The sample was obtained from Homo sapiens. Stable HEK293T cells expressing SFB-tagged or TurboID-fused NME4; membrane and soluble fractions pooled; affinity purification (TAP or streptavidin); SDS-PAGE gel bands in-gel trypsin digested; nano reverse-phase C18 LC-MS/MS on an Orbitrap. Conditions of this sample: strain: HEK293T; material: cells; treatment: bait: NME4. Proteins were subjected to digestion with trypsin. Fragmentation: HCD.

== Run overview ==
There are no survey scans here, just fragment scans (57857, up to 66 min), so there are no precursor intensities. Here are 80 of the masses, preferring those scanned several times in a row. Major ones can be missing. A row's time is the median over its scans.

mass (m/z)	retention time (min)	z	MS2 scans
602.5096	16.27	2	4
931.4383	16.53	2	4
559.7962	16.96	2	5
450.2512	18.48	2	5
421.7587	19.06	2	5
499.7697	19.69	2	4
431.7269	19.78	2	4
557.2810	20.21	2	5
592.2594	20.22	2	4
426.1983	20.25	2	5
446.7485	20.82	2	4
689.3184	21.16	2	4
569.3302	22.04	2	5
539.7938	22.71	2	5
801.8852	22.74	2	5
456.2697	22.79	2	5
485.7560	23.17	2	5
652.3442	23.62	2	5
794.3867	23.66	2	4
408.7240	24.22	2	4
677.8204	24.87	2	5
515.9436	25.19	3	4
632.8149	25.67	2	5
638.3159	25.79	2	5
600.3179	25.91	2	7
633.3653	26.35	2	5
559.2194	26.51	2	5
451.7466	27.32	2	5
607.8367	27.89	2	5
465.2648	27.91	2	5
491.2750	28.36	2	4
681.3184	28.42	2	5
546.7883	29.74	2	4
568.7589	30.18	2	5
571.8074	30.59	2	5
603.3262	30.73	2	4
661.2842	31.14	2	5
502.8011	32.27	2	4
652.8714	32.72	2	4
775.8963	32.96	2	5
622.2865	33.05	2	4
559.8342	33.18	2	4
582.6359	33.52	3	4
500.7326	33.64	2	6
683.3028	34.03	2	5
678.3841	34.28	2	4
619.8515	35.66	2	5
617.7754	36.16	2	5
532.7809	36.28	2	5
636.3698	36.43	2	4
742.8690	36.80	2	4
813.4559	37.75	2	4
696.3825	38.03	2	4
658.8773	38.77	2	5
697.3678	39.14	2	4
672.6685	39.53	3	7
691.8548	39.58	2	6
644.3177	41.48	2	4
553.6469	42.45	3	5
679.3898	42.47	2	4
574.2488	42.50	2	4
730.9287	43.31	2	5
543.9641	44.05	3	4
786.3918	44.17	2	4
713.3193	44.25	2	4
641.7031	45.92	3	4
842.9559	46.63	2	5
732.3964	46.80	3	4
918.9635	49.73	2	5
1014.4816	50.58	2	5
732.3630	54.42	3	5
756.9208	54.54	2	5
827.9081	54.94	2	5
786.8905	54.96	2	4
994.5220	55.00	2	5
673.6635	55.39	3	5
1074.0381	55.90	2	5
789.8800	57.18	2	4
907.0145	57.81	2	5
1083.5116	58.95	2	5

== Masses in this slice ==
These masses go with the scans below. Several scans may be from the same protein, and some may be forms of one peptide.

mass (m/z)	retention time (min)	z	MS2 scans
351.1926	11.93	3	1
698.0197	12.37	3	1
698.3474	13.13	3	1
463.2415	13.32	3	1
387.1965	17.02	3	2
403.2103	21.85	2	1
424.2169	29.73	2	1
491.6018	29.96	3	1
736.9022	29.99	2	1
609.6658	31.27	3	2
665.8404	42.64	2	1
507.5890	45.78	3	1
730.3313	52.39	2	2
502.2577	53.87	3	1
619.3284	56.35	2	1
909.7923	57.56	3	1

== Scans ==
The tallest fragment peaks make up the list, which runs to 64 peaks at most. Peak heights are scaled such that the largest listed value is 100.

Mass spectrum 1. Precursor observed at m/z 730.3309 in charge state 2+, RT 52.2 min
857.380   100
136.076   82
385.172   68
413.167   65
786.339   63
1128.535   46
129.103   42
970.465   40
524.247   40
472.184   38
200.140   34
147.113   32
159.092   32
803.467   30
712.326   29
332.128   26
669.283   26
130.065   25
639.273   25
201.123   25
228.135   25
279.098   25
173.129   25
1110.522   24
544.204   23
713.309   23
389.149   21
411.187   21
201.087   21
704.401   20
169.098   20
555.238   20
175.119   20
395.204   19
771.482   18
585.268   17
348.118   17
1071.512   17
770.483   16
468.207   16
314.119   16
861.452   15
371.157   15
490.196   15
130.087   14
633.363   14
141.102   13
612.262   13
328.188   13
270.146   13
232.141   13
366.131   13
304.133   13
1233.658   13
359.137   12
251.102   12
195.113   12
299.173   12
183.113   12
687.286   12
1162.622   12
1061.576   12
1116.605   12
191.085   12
Labelled peaks: 175.119 y(1) +R, 232.141 y(2) +G, 1128.535 y(10), 332.128 b(3) +SPM[Oxidation], 1110.522 y(10)-H2O, 314.119 b(3)-H2O, 304.133 a(3)
Peptide: SPM[Oxidation]SFFDTTPTGR (confidence 0.90)
From: ATP-binding cassette sub-family C member 12 (ABCC12, Q96J65)

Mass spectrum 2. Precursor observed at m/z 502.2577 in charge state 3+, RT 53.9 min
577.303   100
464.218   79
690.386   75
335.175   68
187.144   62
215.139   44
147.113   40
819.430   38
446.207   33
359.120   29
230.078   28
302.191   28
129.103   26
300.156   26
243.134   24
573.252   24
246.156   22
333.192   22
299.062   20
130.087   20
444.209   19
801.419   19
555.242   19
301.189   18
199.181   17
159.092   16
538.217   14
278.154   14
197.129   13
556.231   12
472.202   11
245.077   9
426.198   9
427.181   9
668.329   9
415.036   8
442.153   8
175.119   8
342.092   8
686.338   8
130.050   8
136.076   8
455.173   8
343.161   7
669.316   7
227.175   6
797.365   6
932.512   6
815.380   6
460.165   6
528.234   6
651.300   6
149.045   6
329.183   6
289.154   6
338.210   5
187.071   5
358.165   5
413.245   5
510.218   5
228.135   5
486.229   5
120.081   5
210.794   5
Labelled peaks: 147.113 y(1) +K, 278.154 y(2) +M, 335.175 y(3) +G, 464.218 y(4) +E, 577.303 y(5) +I, 289.154 y(5) 2+, 690.386 y(6) +I, 819.430 y(7) +E, 932.512 y(8) +L, 215.139 b(2) +TL, 329.183 b(3) +N, 444.209 b(4) +D, 573.252 b(5) +E, 686.338 b(6) +L, 815.380 b(7) +E, 129.103 y(1)-H2O, 130.087 y(1)-NH3, 446.207 y(4)-H2O, 801.419 y(7)-H2O, 197.129 b(2)-H2O, 426.198 b(4)-H2O, 427.181 b(4)-NH3, 555.242 b(5)-H2O, 556.231 b(5)-NH3, 668.329 b(6)-H2O, 669.316 b(6)-NH3, 797.365 b(7)-H2O, 187.144 a(2), 301.189 a(3), 187.071 int EG, 199.181 int II-CO, 227.175 int II, 228.135 int LN, 230.078 int ND, 243.134 int EL, 245.077 int DE, 300.156 int IEG, 343.161 int LND, 359.120 int NDE, 472.202 int LNDE
Peptide: TLNDELEIIEGMK (confidence 0.99)
From: 60 kDa heat shock protein, mitochondrial (HSPD1, P10809)

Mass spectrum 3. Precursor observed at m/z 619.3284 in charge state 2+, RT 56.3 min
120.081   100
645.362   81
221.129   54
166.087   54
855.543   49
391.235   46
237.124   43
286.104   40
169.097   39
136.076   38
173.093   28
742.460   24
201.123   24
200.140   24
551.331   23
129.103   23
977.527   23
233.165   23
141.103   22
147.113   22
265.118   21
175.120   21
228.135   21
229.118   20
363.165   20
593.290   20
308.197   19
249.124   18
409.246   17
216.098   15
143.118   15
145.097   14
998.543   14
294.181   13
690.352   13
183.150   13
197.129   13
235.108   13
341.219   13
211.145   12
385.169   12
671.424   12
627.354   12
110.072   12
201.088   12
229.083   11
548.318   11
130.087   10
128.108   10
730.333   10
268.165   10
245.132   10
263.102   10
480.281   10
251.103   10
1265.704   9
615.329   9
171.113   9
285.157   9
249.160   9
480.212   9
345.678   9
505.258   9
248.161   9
Labelled peaks: 166.087 y(1) +F, 237.124 y(2) +A, 548.318 y(5) +PLT, 645.362 y(6) +P, 265.118 b(2) +YT, 480.212 b(4) +SQ, 593.290 b(5) +L, 690.352 b(6) +P, 627.354 y(6)-H2O, 308.197 int LPP, 409.246 int PPLT, 480.281 int PPLTA, 120.081 F immonium, 136.076 Y immonium
Peptide: YTSQLPPLTAF (confidence 0.99)
From: Corrinoid adenosyltransferase MMAB (MMAB, Q96EY8)

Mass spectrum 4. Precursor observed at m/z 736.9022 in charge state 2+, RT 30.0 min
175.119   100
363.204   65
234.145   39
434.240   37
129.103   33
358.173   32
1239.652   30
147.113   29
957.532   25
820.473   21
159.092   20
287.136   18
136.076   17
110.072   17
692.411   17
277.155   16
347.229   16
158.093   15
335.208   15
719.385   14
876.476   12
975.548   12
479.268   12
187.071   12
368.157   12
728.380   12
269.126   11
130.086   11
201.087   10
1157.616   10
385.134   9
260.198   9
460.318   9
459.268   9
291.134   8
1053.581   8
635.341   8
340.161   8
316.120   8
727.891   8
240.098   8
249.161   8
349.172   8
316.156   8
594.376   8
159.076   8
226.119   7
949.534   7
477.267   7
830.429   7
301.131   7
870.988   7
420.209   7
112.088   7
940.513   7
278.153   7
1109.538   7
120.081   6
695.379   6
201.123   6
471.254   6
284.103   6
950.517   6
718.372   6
Labelled peaks: 147.113 y(1) +K, 234.145 y(2) +S, 349.172 y(3) +D, 420.209 y(4) +A, 301.131 b(2) +WN, 1053.581 b(9), 1239.652 b(11) +AD, 129.103 y(1)-H2O, 130.086 y(1)-NH3, 635.341 y(12)-NH3 2+, 284.103 b(2)-NH3, 727.891 p-H2O 2+, 728.380 p-NH3 2+, 112.088 R-NH3 immonium, 159.092 W immonium
Peptide: WNVSRPSLLADSK (confidence 0.90)
From: Pre-mRNA-processing-splicing factor 8 (PRPF8, Q6P2Q9)

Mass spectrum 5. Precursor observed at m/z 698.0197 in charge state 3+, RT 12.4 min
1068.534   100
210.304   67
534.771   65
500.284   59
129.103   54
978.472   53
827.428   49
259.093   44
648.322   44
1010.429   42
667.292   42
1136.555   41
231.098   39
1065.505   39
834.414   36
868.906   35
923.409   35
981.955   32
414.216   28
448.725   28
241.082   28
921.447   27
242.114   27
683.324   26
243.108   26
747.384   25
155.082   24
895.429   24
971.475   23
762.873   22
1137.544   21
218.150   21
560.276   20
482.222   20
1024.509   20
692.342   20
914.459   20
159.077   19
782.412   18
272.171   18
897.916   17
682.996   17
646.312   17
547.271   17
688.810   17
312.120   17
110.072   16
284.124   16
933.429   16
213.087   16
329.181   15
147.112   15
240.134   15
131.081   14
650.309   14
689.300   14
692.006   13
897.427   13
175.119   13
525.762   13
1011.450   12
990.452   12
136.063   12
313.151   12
Labelled peaks: 147.112 y(1) +K, 500.284 y(5), 827.428 y(8) +PTE, 414.216 y(8) 2+, 914.459 y(9) +S, 971.475 y(10) +G, 1068.534 y(11) +P, 534.771 y(11) 2+, 243.108 b(2) +NQ, 782.412 b(7), 448.725 b(8) 2+ +N, 1024.509 b(10) +GA, 129.103 y(1)-H2O, 897.427 y(9)-NH3, 525.762 y(11)-H2O 2+, 692.006 p-H2O 3+, 692.342 p-NH3 3+, 242.114 int PGS, 313.151 int PSQ
Peptide: NQKPSQVNGAPGSPTEPAGQK (confidence 0.90)
From: Myb-binding protein 1A (MYBBP1A, Q9BQG0)
Likely interfering peptide: EEASGSSVTAEEAK, 2+, precursor 697.82. Ions: 218.150 y(2), 259.093 b(2), 547.271 y(5), 648.322 y(6), 747.384 y(7), 834.414 y(8), 921.447 y(9), 978.472 y(10), 1065.505 y(11)

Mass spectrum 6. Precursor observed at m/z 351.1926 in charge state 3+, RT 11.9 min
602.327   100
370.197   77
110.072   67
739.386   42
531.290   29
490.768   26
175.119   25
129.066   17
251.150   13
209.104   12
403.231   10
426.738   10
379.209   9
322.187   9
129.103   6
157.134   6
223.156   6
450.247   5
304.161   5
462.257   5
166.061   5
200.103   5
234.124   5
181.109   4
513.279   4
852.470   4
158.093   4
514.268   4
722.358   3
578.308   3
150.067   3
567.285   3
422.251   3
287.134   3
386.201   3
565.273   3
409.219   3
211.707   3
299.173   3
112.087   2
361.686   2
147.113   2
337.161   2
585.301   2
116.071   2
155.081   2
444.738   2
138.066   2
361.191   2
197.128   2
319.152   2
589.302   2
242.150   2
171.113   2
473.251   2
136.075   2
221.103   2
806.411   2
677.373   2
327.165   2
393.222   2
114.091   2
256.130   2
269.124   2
Labelled peaks: 175.119 y(1) +R, 304.161 y(2) +E, 403.231 y(3) +V, 531.290 y(4) +Q, 602.327 y(5) +A, 739.386 y(6) +H, 370.197 y(6) 2+, 852.470 y(7) +L, 426.738 y(7) 2+, 462.257 y(8) 2+ +A, 490.768 y(9) 2+ +G, 129.066 b(2) +AG, 200.103 b(3) +A, 450.247 b(5) +LH, 158.093 y(1)-NH3, 287.134 y(2)-NH3, 386.201 y(3)-NH3, 513.279 y(4)-H2O, 514.268 y(4)-NH3, 585.301 y(5)-NH3, 722.358 y(6)-NH3, 361.191 y(6)-H2O 2+, 361.686 y(6)-NH3 2+, 422.251 a(5), 181.109 int HA-CO, 209.104 int HA, 223.156 int LH-CO, 242.150 int GAL, 251.150 int LH, 299.173 int AQV, 322.187 int ALH, 337.161 int HAQ, 379.209 int GALH, 393.222 int ALHA, 110.072 H immonium, 112.087 R-NH3 immonium
Peptide: AGALHAQVER (confidence 0.99)
From: Myb-binding protein 1A (MYBBP1A, Q9BQG0)

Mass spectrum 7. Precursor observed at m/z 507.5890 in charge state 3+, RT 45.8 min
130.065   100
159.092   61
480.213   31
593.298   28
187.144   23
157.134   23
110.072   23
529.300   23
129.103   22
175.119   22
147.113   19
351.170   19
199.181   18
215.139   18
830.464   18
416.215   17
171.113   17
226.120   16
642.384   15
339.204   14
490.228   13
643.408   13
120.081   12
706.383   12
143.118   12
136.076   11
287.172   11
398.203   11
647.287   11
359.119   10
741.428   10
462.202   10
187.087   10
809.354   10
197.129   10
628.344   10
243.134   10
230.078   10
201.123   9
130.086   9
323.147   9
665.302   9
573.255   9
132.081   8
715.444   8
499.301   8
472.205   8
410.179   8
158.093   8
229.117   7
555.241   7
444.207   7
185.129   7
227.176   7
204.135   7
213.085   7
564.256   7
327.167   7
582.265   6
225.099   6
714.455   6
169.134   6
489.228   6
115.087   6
Against scan 2, the neutral mass is about 15.99 Da heavier. The peaks in common include scan 2's b(2), b(4), b(5) and y(1). Shifted by that mass: that scan's y(3) to 351.170, y(4) to 480.213, y(5) to 593.298, y(6) to 706.383.
Labelled peaks: 147.113 y(1) +K, 351.170 y(3) +GM[Oxidation], 480.213 y(4) +E, 593.298 y(5) +I, 706.383 y(6) +I, 215.139 b(2) +TL, 444.207 b(4) +ND, 573.255 b(5) +E, 129.103 y(1)-H2O, 130.086 y(1)-NH3, 287.172 y(3)-CH4SO, 462.202 y(4)-H2O, 529.300 y(5)-CH4SO, 642.384 y(6)-CH4SO, 197.129 b(2)-H2O, 555.241 b(5)-H2O, 187.144 a(2), 416.215 a(4), 359.119 int NDE, 472.205 int LNDE
Peptide: TLNDELEIIEGM[Oxidation]K (confidence 0.99)
From: 60 kDa heat shock protein, mitochondrial (HSPD1, P10809)

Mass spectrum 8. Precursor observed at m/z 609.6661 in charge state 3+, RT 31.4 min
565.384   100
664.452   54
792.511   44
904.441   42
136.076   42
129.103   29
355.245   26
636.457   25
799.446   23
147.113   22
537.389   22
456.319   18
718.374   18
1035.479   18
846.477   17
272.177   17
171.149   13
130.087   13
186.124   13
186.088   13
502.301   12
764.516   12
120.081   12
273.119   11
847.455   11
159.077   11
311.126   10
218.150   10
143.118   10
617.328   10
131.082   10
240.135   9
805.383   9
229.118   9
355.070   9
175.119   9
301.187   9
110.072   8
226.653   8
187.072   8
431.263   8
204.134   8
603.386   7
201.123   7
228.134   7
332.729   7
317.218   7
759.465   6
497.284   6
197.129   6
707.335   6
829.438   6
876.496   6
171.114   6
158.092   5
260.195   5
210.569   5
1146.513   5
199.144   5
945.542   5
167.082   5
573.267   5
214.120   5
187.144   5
Labelled peaks: 147.113 y(1) +K, 218.150 y(2) +A, 317.218 y(3) +V, 431.263 y(4) +N, 502.301 y(5) +A, 617.328 y(6) +D, 718.374 y(7) +T, 904.441 y(9) +GE, 1035.479 y(10) +M, 355.245 b(3) +RVV, 226.653 b(4) 2+ +P, 565.384 b(5) +L, 664.452 b(6) +V, 332.729 b(6) 2+, 792.511 b(7) +Q, 129.103 y(1)-H2O, 130.087 y(1)-NH3, 201.123 y(2)-NH3, 1146.513 y(11)-NH3, 573.267 y(11)-H2O 2+, 537.389 a(5), 636.457 a(6), 764.516 a(7), 143.118 int VA-CO, 158.092 int AN-CO, 159.077 int GE-CO, 171.114 int VA, 171.149 int VV-CO, 186.088 int AN, 186.124 int NV-CO, 187.072 int GE, 197.129 int VP, 199.144 int VV, 214.120 int NV, 228.134 int VQ
Peptide: RVVPLVQMGETDANVAK (confidence 0.99)
From: Corrinoid adenosyltransferase MMAB (MMAB, Q96EY8)

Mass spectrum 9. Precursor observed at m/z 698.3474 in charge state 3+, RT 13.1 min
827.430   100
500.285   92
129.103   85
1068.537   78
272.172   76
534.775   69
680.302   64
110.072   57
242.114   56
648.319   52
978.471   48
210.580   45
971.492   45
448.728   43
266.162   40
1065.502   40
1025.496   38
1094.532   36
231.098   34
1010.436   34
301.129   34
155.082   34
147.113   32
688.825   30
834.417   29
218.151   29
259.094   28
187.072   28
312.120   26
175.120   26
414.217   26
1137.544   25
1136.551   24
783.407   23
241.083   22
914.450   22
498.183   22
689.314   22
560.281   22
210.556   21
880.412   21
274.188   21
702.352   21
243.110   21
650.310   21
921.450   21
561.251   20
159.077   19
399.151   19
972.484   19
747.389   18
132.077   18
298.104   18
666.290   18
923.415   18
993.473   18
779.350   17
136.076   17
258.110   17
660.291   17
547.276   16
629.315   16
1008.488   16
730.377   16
Against scan 5, the neutral mass is about 0.98 Da heavier. The peaks in common include scan 5's y(1), y(5), y(8), y(8) 2+, y(9), y(10), y(11) and y(11) 2+. Shifted by that mass: scan 5's b(10) to 1025.496.
Labelled peaks: 147.113 y(1) +K, 500.285 y(5), 730.377 y(7) +TE, 827.430 y(8) +P, 414.217 y(8) 2+, 914.450 y(9) +S, 971.492 y(10) +G, 1068.537 y(11) +P, 534.775 y(11) 2+, 243.110 b(2) +NQ, 1025.496 b(10), 129.103 y(1)-H2O, 448.728 y(9)-H2O 2+, 880.412 b(8)-NH3, 1008.488 b(10)-NH3, 242.114 int PGS
Peptide: NQKPSQVN[Deamidated]GAPGSPTEPAGQK (confidence 0.55) or NQKPSQ[Deamidated]VNGAPGSPTEPAGQK (confidence 0.20) or N[Deamidated]QKPSQVNGAPGSPTEPAGQK (confidence 0.05)
The fragments leave the site open.
From: Myb-binding protein 1A (MYBBP1A, Q9BQG0)

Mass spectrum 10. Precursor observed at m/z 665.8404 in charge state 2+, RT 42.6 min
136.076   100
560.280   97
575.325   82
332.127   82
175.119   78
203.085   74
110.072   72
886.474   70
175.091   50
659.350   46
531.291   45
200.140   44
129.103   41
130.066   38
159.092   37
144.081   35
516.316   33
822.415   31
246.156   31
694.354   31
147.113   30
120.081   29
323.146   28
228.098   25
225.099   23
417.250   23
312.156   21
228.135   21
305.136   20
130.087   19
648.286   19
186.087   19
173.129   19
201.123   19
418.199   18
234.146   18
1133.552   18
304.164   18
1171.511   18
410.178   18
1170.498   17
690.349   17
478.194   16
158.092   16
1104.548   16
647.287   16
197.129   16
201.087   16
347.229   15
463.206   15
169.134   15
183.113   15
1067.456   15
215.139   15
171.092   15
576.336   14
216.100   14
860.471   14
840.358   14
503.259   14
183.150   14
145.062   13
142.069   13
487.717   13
Labelled peaks: 147.113 y(1) +K, 234.146 y(2) +S, 347.229 y(3) +L, 575.325 y(5) +PM, 690.349 y(6) +D, 886.474 y(8) +PV, 203.085 b(2) +MA, 332.127 b(3) +E, 129.103 y(1)-H2O, 130.087 y(1)-NH3, 175.091 a(2), 312.156 int PVD
Peptide: MAELPVDPMLSK (confidence 0.99)
From: Pre-mRNA-splicing factor ATP-dependent RNA helicase DHX16 (DHX16, O60231)

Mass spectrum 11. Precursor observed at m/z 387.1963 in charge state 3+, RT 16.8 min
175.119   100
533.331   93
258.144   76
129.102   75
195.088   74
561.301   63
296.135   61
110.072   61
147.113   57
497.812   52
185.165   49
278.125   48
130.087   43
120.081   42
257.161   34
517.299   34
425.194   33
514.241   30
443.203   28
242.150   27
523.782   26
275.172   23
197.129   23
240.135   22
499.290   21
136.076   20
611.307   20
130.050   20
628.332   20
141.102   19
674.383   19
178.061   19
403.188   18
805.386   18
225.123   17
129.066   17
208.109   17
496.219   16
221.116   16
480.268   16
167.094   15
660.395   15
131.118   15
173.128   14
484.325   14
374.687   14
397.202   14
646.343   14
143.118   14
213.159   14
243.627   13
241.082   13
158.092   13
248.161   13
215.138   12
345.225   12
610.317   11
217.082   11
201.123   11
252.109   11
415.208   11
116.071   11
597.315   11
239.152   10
Labelled peaks: 147.113 y(1) +K, 275.172 y(2) +Q, 517.299 y(4) +EL, 646.343 y(5) +E, 195.088 b(2) +GH, 296.135 b(3) +T, 443.203 b(4) +F, 514.241 b(5) +A, 129.102 y(1)-H2O, 130.087 y(1)-NH3, 257.161 y(2)-H2O, 258.144 y(2)-NH3, 499.290 y(4)-H2O, 628.332 y(5)-H2O, 278.125 b(3)-H2O, 425.194 b(4)-H2O, 167.094 a(2), 415.208 a(4), 110.072 H immonium, 120.081 F immonium
Peptide: GHTFAEELQK (confidence 0.99)
From: Corrinoid adenosyltransferase MMAB (MMAB, Q96EY8)

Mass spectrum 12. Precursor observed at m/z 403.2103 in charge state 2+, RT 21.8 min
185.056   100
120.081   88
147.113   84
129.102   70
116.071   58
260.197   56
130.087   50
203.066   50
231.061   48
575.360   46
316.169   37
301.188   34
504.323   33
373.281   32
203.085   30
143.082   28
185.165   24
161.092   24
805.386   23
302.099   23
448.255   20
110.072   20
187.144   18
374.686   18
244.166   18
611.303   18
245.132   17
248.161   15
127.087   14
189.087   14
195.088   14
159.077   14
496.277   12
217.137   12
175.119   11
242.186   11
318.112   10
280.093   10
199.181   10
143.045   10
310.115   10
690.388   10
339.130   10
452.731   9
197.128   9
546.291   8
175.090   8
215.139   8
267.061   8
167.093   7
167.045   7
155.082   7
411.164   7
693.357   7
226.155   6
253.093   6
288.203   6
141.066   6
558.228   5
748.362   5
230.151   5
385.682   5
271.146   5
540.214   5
Labelled peaks: 147.113 y(1) +K, 260.197 y(2) +L, 373.281 y(3) +L, 504.323 y(4) +M, 575.360 y(5) +A, 690.388 y(6) +D, 231.061 b(2) +DD, 302.099 b(3) +A, 129.102 y(1)-H2O, 130.087 y(1)-NH3, 242.186 y(2)-H2O, 203.066 a(2), 316.169 int AML, 318.112 int DAM
Peptide: DDAMLLK (confidence 0.99)
From: 60 kDa heat shock protein, mitochondrial (HSPD1, P10809)

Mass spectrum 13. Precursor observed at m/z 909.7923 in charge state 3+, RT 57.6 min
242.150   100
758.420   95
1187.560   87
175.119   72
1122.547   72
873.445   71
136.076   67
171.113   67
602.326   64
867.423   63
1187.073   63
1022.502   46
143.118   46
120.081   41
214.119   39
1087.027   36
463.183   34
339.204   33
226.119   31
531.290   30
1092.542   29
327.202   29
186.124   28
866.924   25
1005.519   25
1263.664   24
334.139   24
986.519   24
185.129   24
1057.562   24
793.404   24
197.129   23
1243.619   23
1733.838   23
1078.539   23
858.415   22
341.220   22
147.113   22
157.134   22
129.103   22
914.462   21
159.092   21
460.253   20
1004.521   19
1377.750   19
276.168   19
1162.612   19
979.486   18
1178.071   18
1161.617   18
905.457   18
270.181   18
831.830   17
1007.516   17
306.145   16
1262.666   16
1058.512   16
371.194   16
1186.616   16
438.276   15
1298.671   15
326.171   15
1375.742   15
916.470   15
Labelled peaks: 175.119 y(1) +R, 460.253 y(4) +AVD, 531.290 y(5) +A, 602.326 y(6) +A, 758.420 y(8) +GV, 873.445 y(9) +D, 986.519 y(10) +L, 1057.562 y(11) +A, 1186.616 y(12) +E, 793.404 y(15) 2+ +RQD, 914.462 y(17) 2+ +LE, 1022.502 y(19) 2+ +SE, 1087.027 y(20) 2+ +E, 1122.547 y(21) 2+ +A, 1187.073 y(22) 2+ +E, 1243.619 y(23) 2+ +L, 171.113 b(2) +GL, 242.150 b(3) +A, 1298.671 b(12), 371.194 y(8)-NH3 2+, 905.457 y(17)-H2O 2+, 1178.071 y(22)-H2O 2+, 143.118 a(2), 157.134 int LA-CO, 185.129 int LA, 214.119 int AAA
Peptide: GLALEAESELERQDEALDGVAAAVDR (confidence 0.90)
From: Synaptosomal-associated protein 47 (SNAP47, Q5SQN1)

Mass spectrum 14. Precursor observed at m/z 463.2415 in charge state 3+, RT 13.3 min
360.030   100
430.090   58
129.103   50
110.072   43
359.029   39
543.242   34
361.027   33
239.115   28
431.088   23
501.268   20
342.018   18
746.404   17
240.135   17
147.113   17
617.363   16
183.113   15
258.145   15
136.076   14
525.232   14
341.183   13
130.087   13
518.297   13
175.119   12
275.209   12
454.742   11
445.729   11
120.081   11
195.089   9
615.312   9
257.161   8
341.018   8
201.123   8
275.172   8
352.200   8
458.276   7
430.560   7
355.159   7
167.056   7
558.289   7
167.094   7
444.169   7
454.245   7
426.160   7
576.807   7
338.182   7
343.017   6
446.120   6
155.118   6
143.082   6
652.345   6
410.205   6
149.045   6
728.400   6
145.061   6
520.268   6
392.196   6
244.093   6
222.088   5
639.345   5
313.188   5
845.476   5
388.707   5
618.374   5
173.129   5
Labelled peaks: 147.113 y(1) +K, 275.209 y(2) +K, 518.297 y(4) +NE, 617.363 y(5) +V, 746.404 y(6) +E, 845.476 y(7) +V, 183.113 b(2) +[Delta:H(2)C(2)]-VG, 240.135 b(3) +G, 341.183 b(4) +T, 543.242 b(6) +SD, 129.103 y(1)-H2O, 130.087 y(1)-NH3, 501.268 y(4)-NH3, 728.400 y(6)-H2O, 410.205 b(5)-H2O, 525.232 b(6)-H2O, 155.118 a(2), 313.188 a(4)
Peptide: [Delta:H(2)C(2)]-VGGTSDVEVNEKK (confidence 0.90)
From: 60 kDa heat shock protein, mitochondrial (HSPD1, P10809)

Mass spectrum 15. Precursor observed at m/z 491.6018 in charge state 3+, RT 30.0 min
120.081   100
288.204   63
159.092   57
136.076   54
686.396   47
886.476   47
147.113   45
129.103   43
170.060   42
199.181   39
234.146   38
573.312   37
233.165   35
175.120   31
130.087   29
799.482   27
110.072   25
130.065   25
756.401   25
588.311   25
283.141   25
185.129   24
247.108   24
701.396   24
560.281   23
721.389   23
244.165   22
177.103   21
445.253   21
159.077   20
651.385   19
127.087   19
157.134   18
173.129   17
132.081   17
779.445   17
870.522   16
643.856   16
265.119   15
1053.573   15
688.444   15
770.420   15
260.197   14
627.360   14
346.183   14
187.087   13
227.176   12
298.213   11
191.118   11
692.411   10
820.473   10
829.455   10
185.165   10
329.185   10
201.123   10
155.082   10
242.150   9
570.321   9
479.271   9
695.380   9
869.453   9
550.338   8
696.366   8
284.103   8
The same neutral mass as scan 4, at another charge and at about the same time. Shared peaks include scan 4's b(9), y(1) and y(2).
Labelled peaks: 147.113 y(1) +K, 234.146 y(2) +S, 643.856 y(12) 2+, 1053.573 b(9), 129.103 y(1)-H2O, 130.087 y(1)-NH3, 284.103 b(2)-NH3, 159.092 W immonium
Peptide: WNVSRPSLLADSK (confidence 0.90)
From: Pre-mRNA-processing-splicing factor 8 (PRPF8, Q6P2Q9)
Likely interfering peptide: LAILQVGNR, 2+, precursor 492.30. Ions: 175.120 y(1), 185.129 b(2), 298.213 b(3), 346.183 y(3), 445.253 y(4), 573.312 y(5), 686.396 y(6), 799.482 y(7)

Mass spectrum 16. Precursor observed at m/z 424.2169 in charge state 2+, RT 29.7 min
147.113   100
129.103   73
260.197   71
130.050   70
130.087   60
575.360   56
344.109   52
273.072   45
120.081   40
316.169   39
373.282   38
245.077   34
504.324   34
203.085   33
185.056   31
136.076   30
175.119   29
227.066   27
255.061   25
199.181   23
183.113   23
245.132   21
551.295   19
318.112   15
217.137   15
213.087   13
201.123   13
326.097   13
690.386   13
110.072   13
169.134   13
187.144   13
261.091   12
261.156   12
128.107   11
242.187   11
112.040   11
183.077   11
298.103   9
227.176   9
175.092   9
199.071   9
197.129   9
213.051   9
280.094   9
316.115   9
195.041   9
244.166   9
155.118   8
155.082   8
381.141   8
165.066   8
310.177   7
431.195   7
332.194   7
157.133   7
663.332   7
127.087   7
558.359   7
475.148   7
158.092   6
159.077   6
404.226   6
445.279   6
Relative to scan 12, the neutral mass is about 42.01 Da heavier. The peaks in common include scan 12's y(1), y(2), y(3), y(4), y(5) and y(6). Shifted by that mass: that scan's b(2) to 273.072, b(3) to 344.109.
Labelled peaks: 147.113 y(1) +K, 260.197 y(2) +L, 373.282 y(3) +L, 504.324 y(4) +M, 575.360 y(5) +A, 690.386 y(6) +D, 273.072 b(2) +[Acetyl]-DD, 344.109 b(3) +A, 475.148 b(4) +M, 129.103 y(1)-H2O, 130.087 y(1)-NH3, 242.187 y(2)-H2O, 255.061 b(2)-H2O, 326.097 b(3)-H2O, 130.050 a(1), 245.077 a(2), 316.115 a(3), 175.092 int AM-CO, 199.181 int LL-CO, 203.085 int AM, 217.137 int ML-CO, 227.176 int LL, 245.132 int ML, 316.169 int AML, 318.112 int DAM, 431.195 int DAML
Peptide: [Acetyl]-DDAMLLK (confidence 0.85)
From: 60 kDa heat shock protein, mitochondrial (HSPD1, P10809)

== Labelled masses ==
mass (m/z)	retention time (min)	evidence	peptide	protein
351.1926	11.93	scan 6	AGALHAQVER	MYBBP1A
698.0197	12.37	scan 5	NQKPSQVNGAPGSPTEPAGQK	MYBBP1A
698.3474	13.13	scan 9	NQKPSQVN[Deamidated]GAPGSPTEPAGQK (site uncertain)	MYBBP1A
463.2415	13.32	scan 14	[Delta:H(2)C(2)]-VGGTSDVEVNEKK	HSPD1
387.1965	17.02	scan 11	GHTFAEELQK	MMAB
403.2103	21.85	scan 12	DDAMLLK	HSPD1
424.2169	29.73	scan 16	[Acetyl]-DDAMLLK	HSPD1
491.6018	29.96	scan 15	WNVSRPSLLADSK	PRPF8
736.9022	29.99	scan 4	WNVSRPSLLADSK	PRPF8
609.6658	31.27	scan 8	RVVPLVQMGETDANVAK	MMAB
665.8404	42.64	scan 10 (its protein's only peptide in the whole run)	MAELPVDPMLSK	DHX16 (rests on one peptide)
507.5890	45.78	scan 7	TLNDELEIIEGM[Oxidation]K	HSPD1
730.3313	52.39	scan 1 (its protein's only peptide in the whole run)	SPM[Oxidation]SFFDTTPTGR	ABCC12 (rests on one peptide)
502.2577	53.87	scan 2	TLNDELEIIEGMK	HSPD1
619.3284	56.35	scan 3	YTSQLPPLTAF	MMAB
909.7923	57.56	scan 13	GLALEAESELERQDEALDGVAAAVDR	SNAP47

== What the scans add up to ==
- Scans 2, 7, 12, 14 and 16: 3 peptides of 60 kDa heat shock protein, mitochondrial (HSPD1, P10809). These scans cover residues 206-218, 353-359 and 406-418 of its 573 residues.
- Scans 3, 8 and 11: 3 peptides of Corrinoid adenosyltransferase MMAB (MMAB, Q96EY8). These scans cover residues 107-116, 160-170 and 195-211 of its 250 residues.
- Scans 5, 6 and 9: 2 peptides of Myb-binding protein 1A (MYBBP1A, Q9BQG0). These scans cover residues 897-906 and 1255-1275 of its 1328 residues.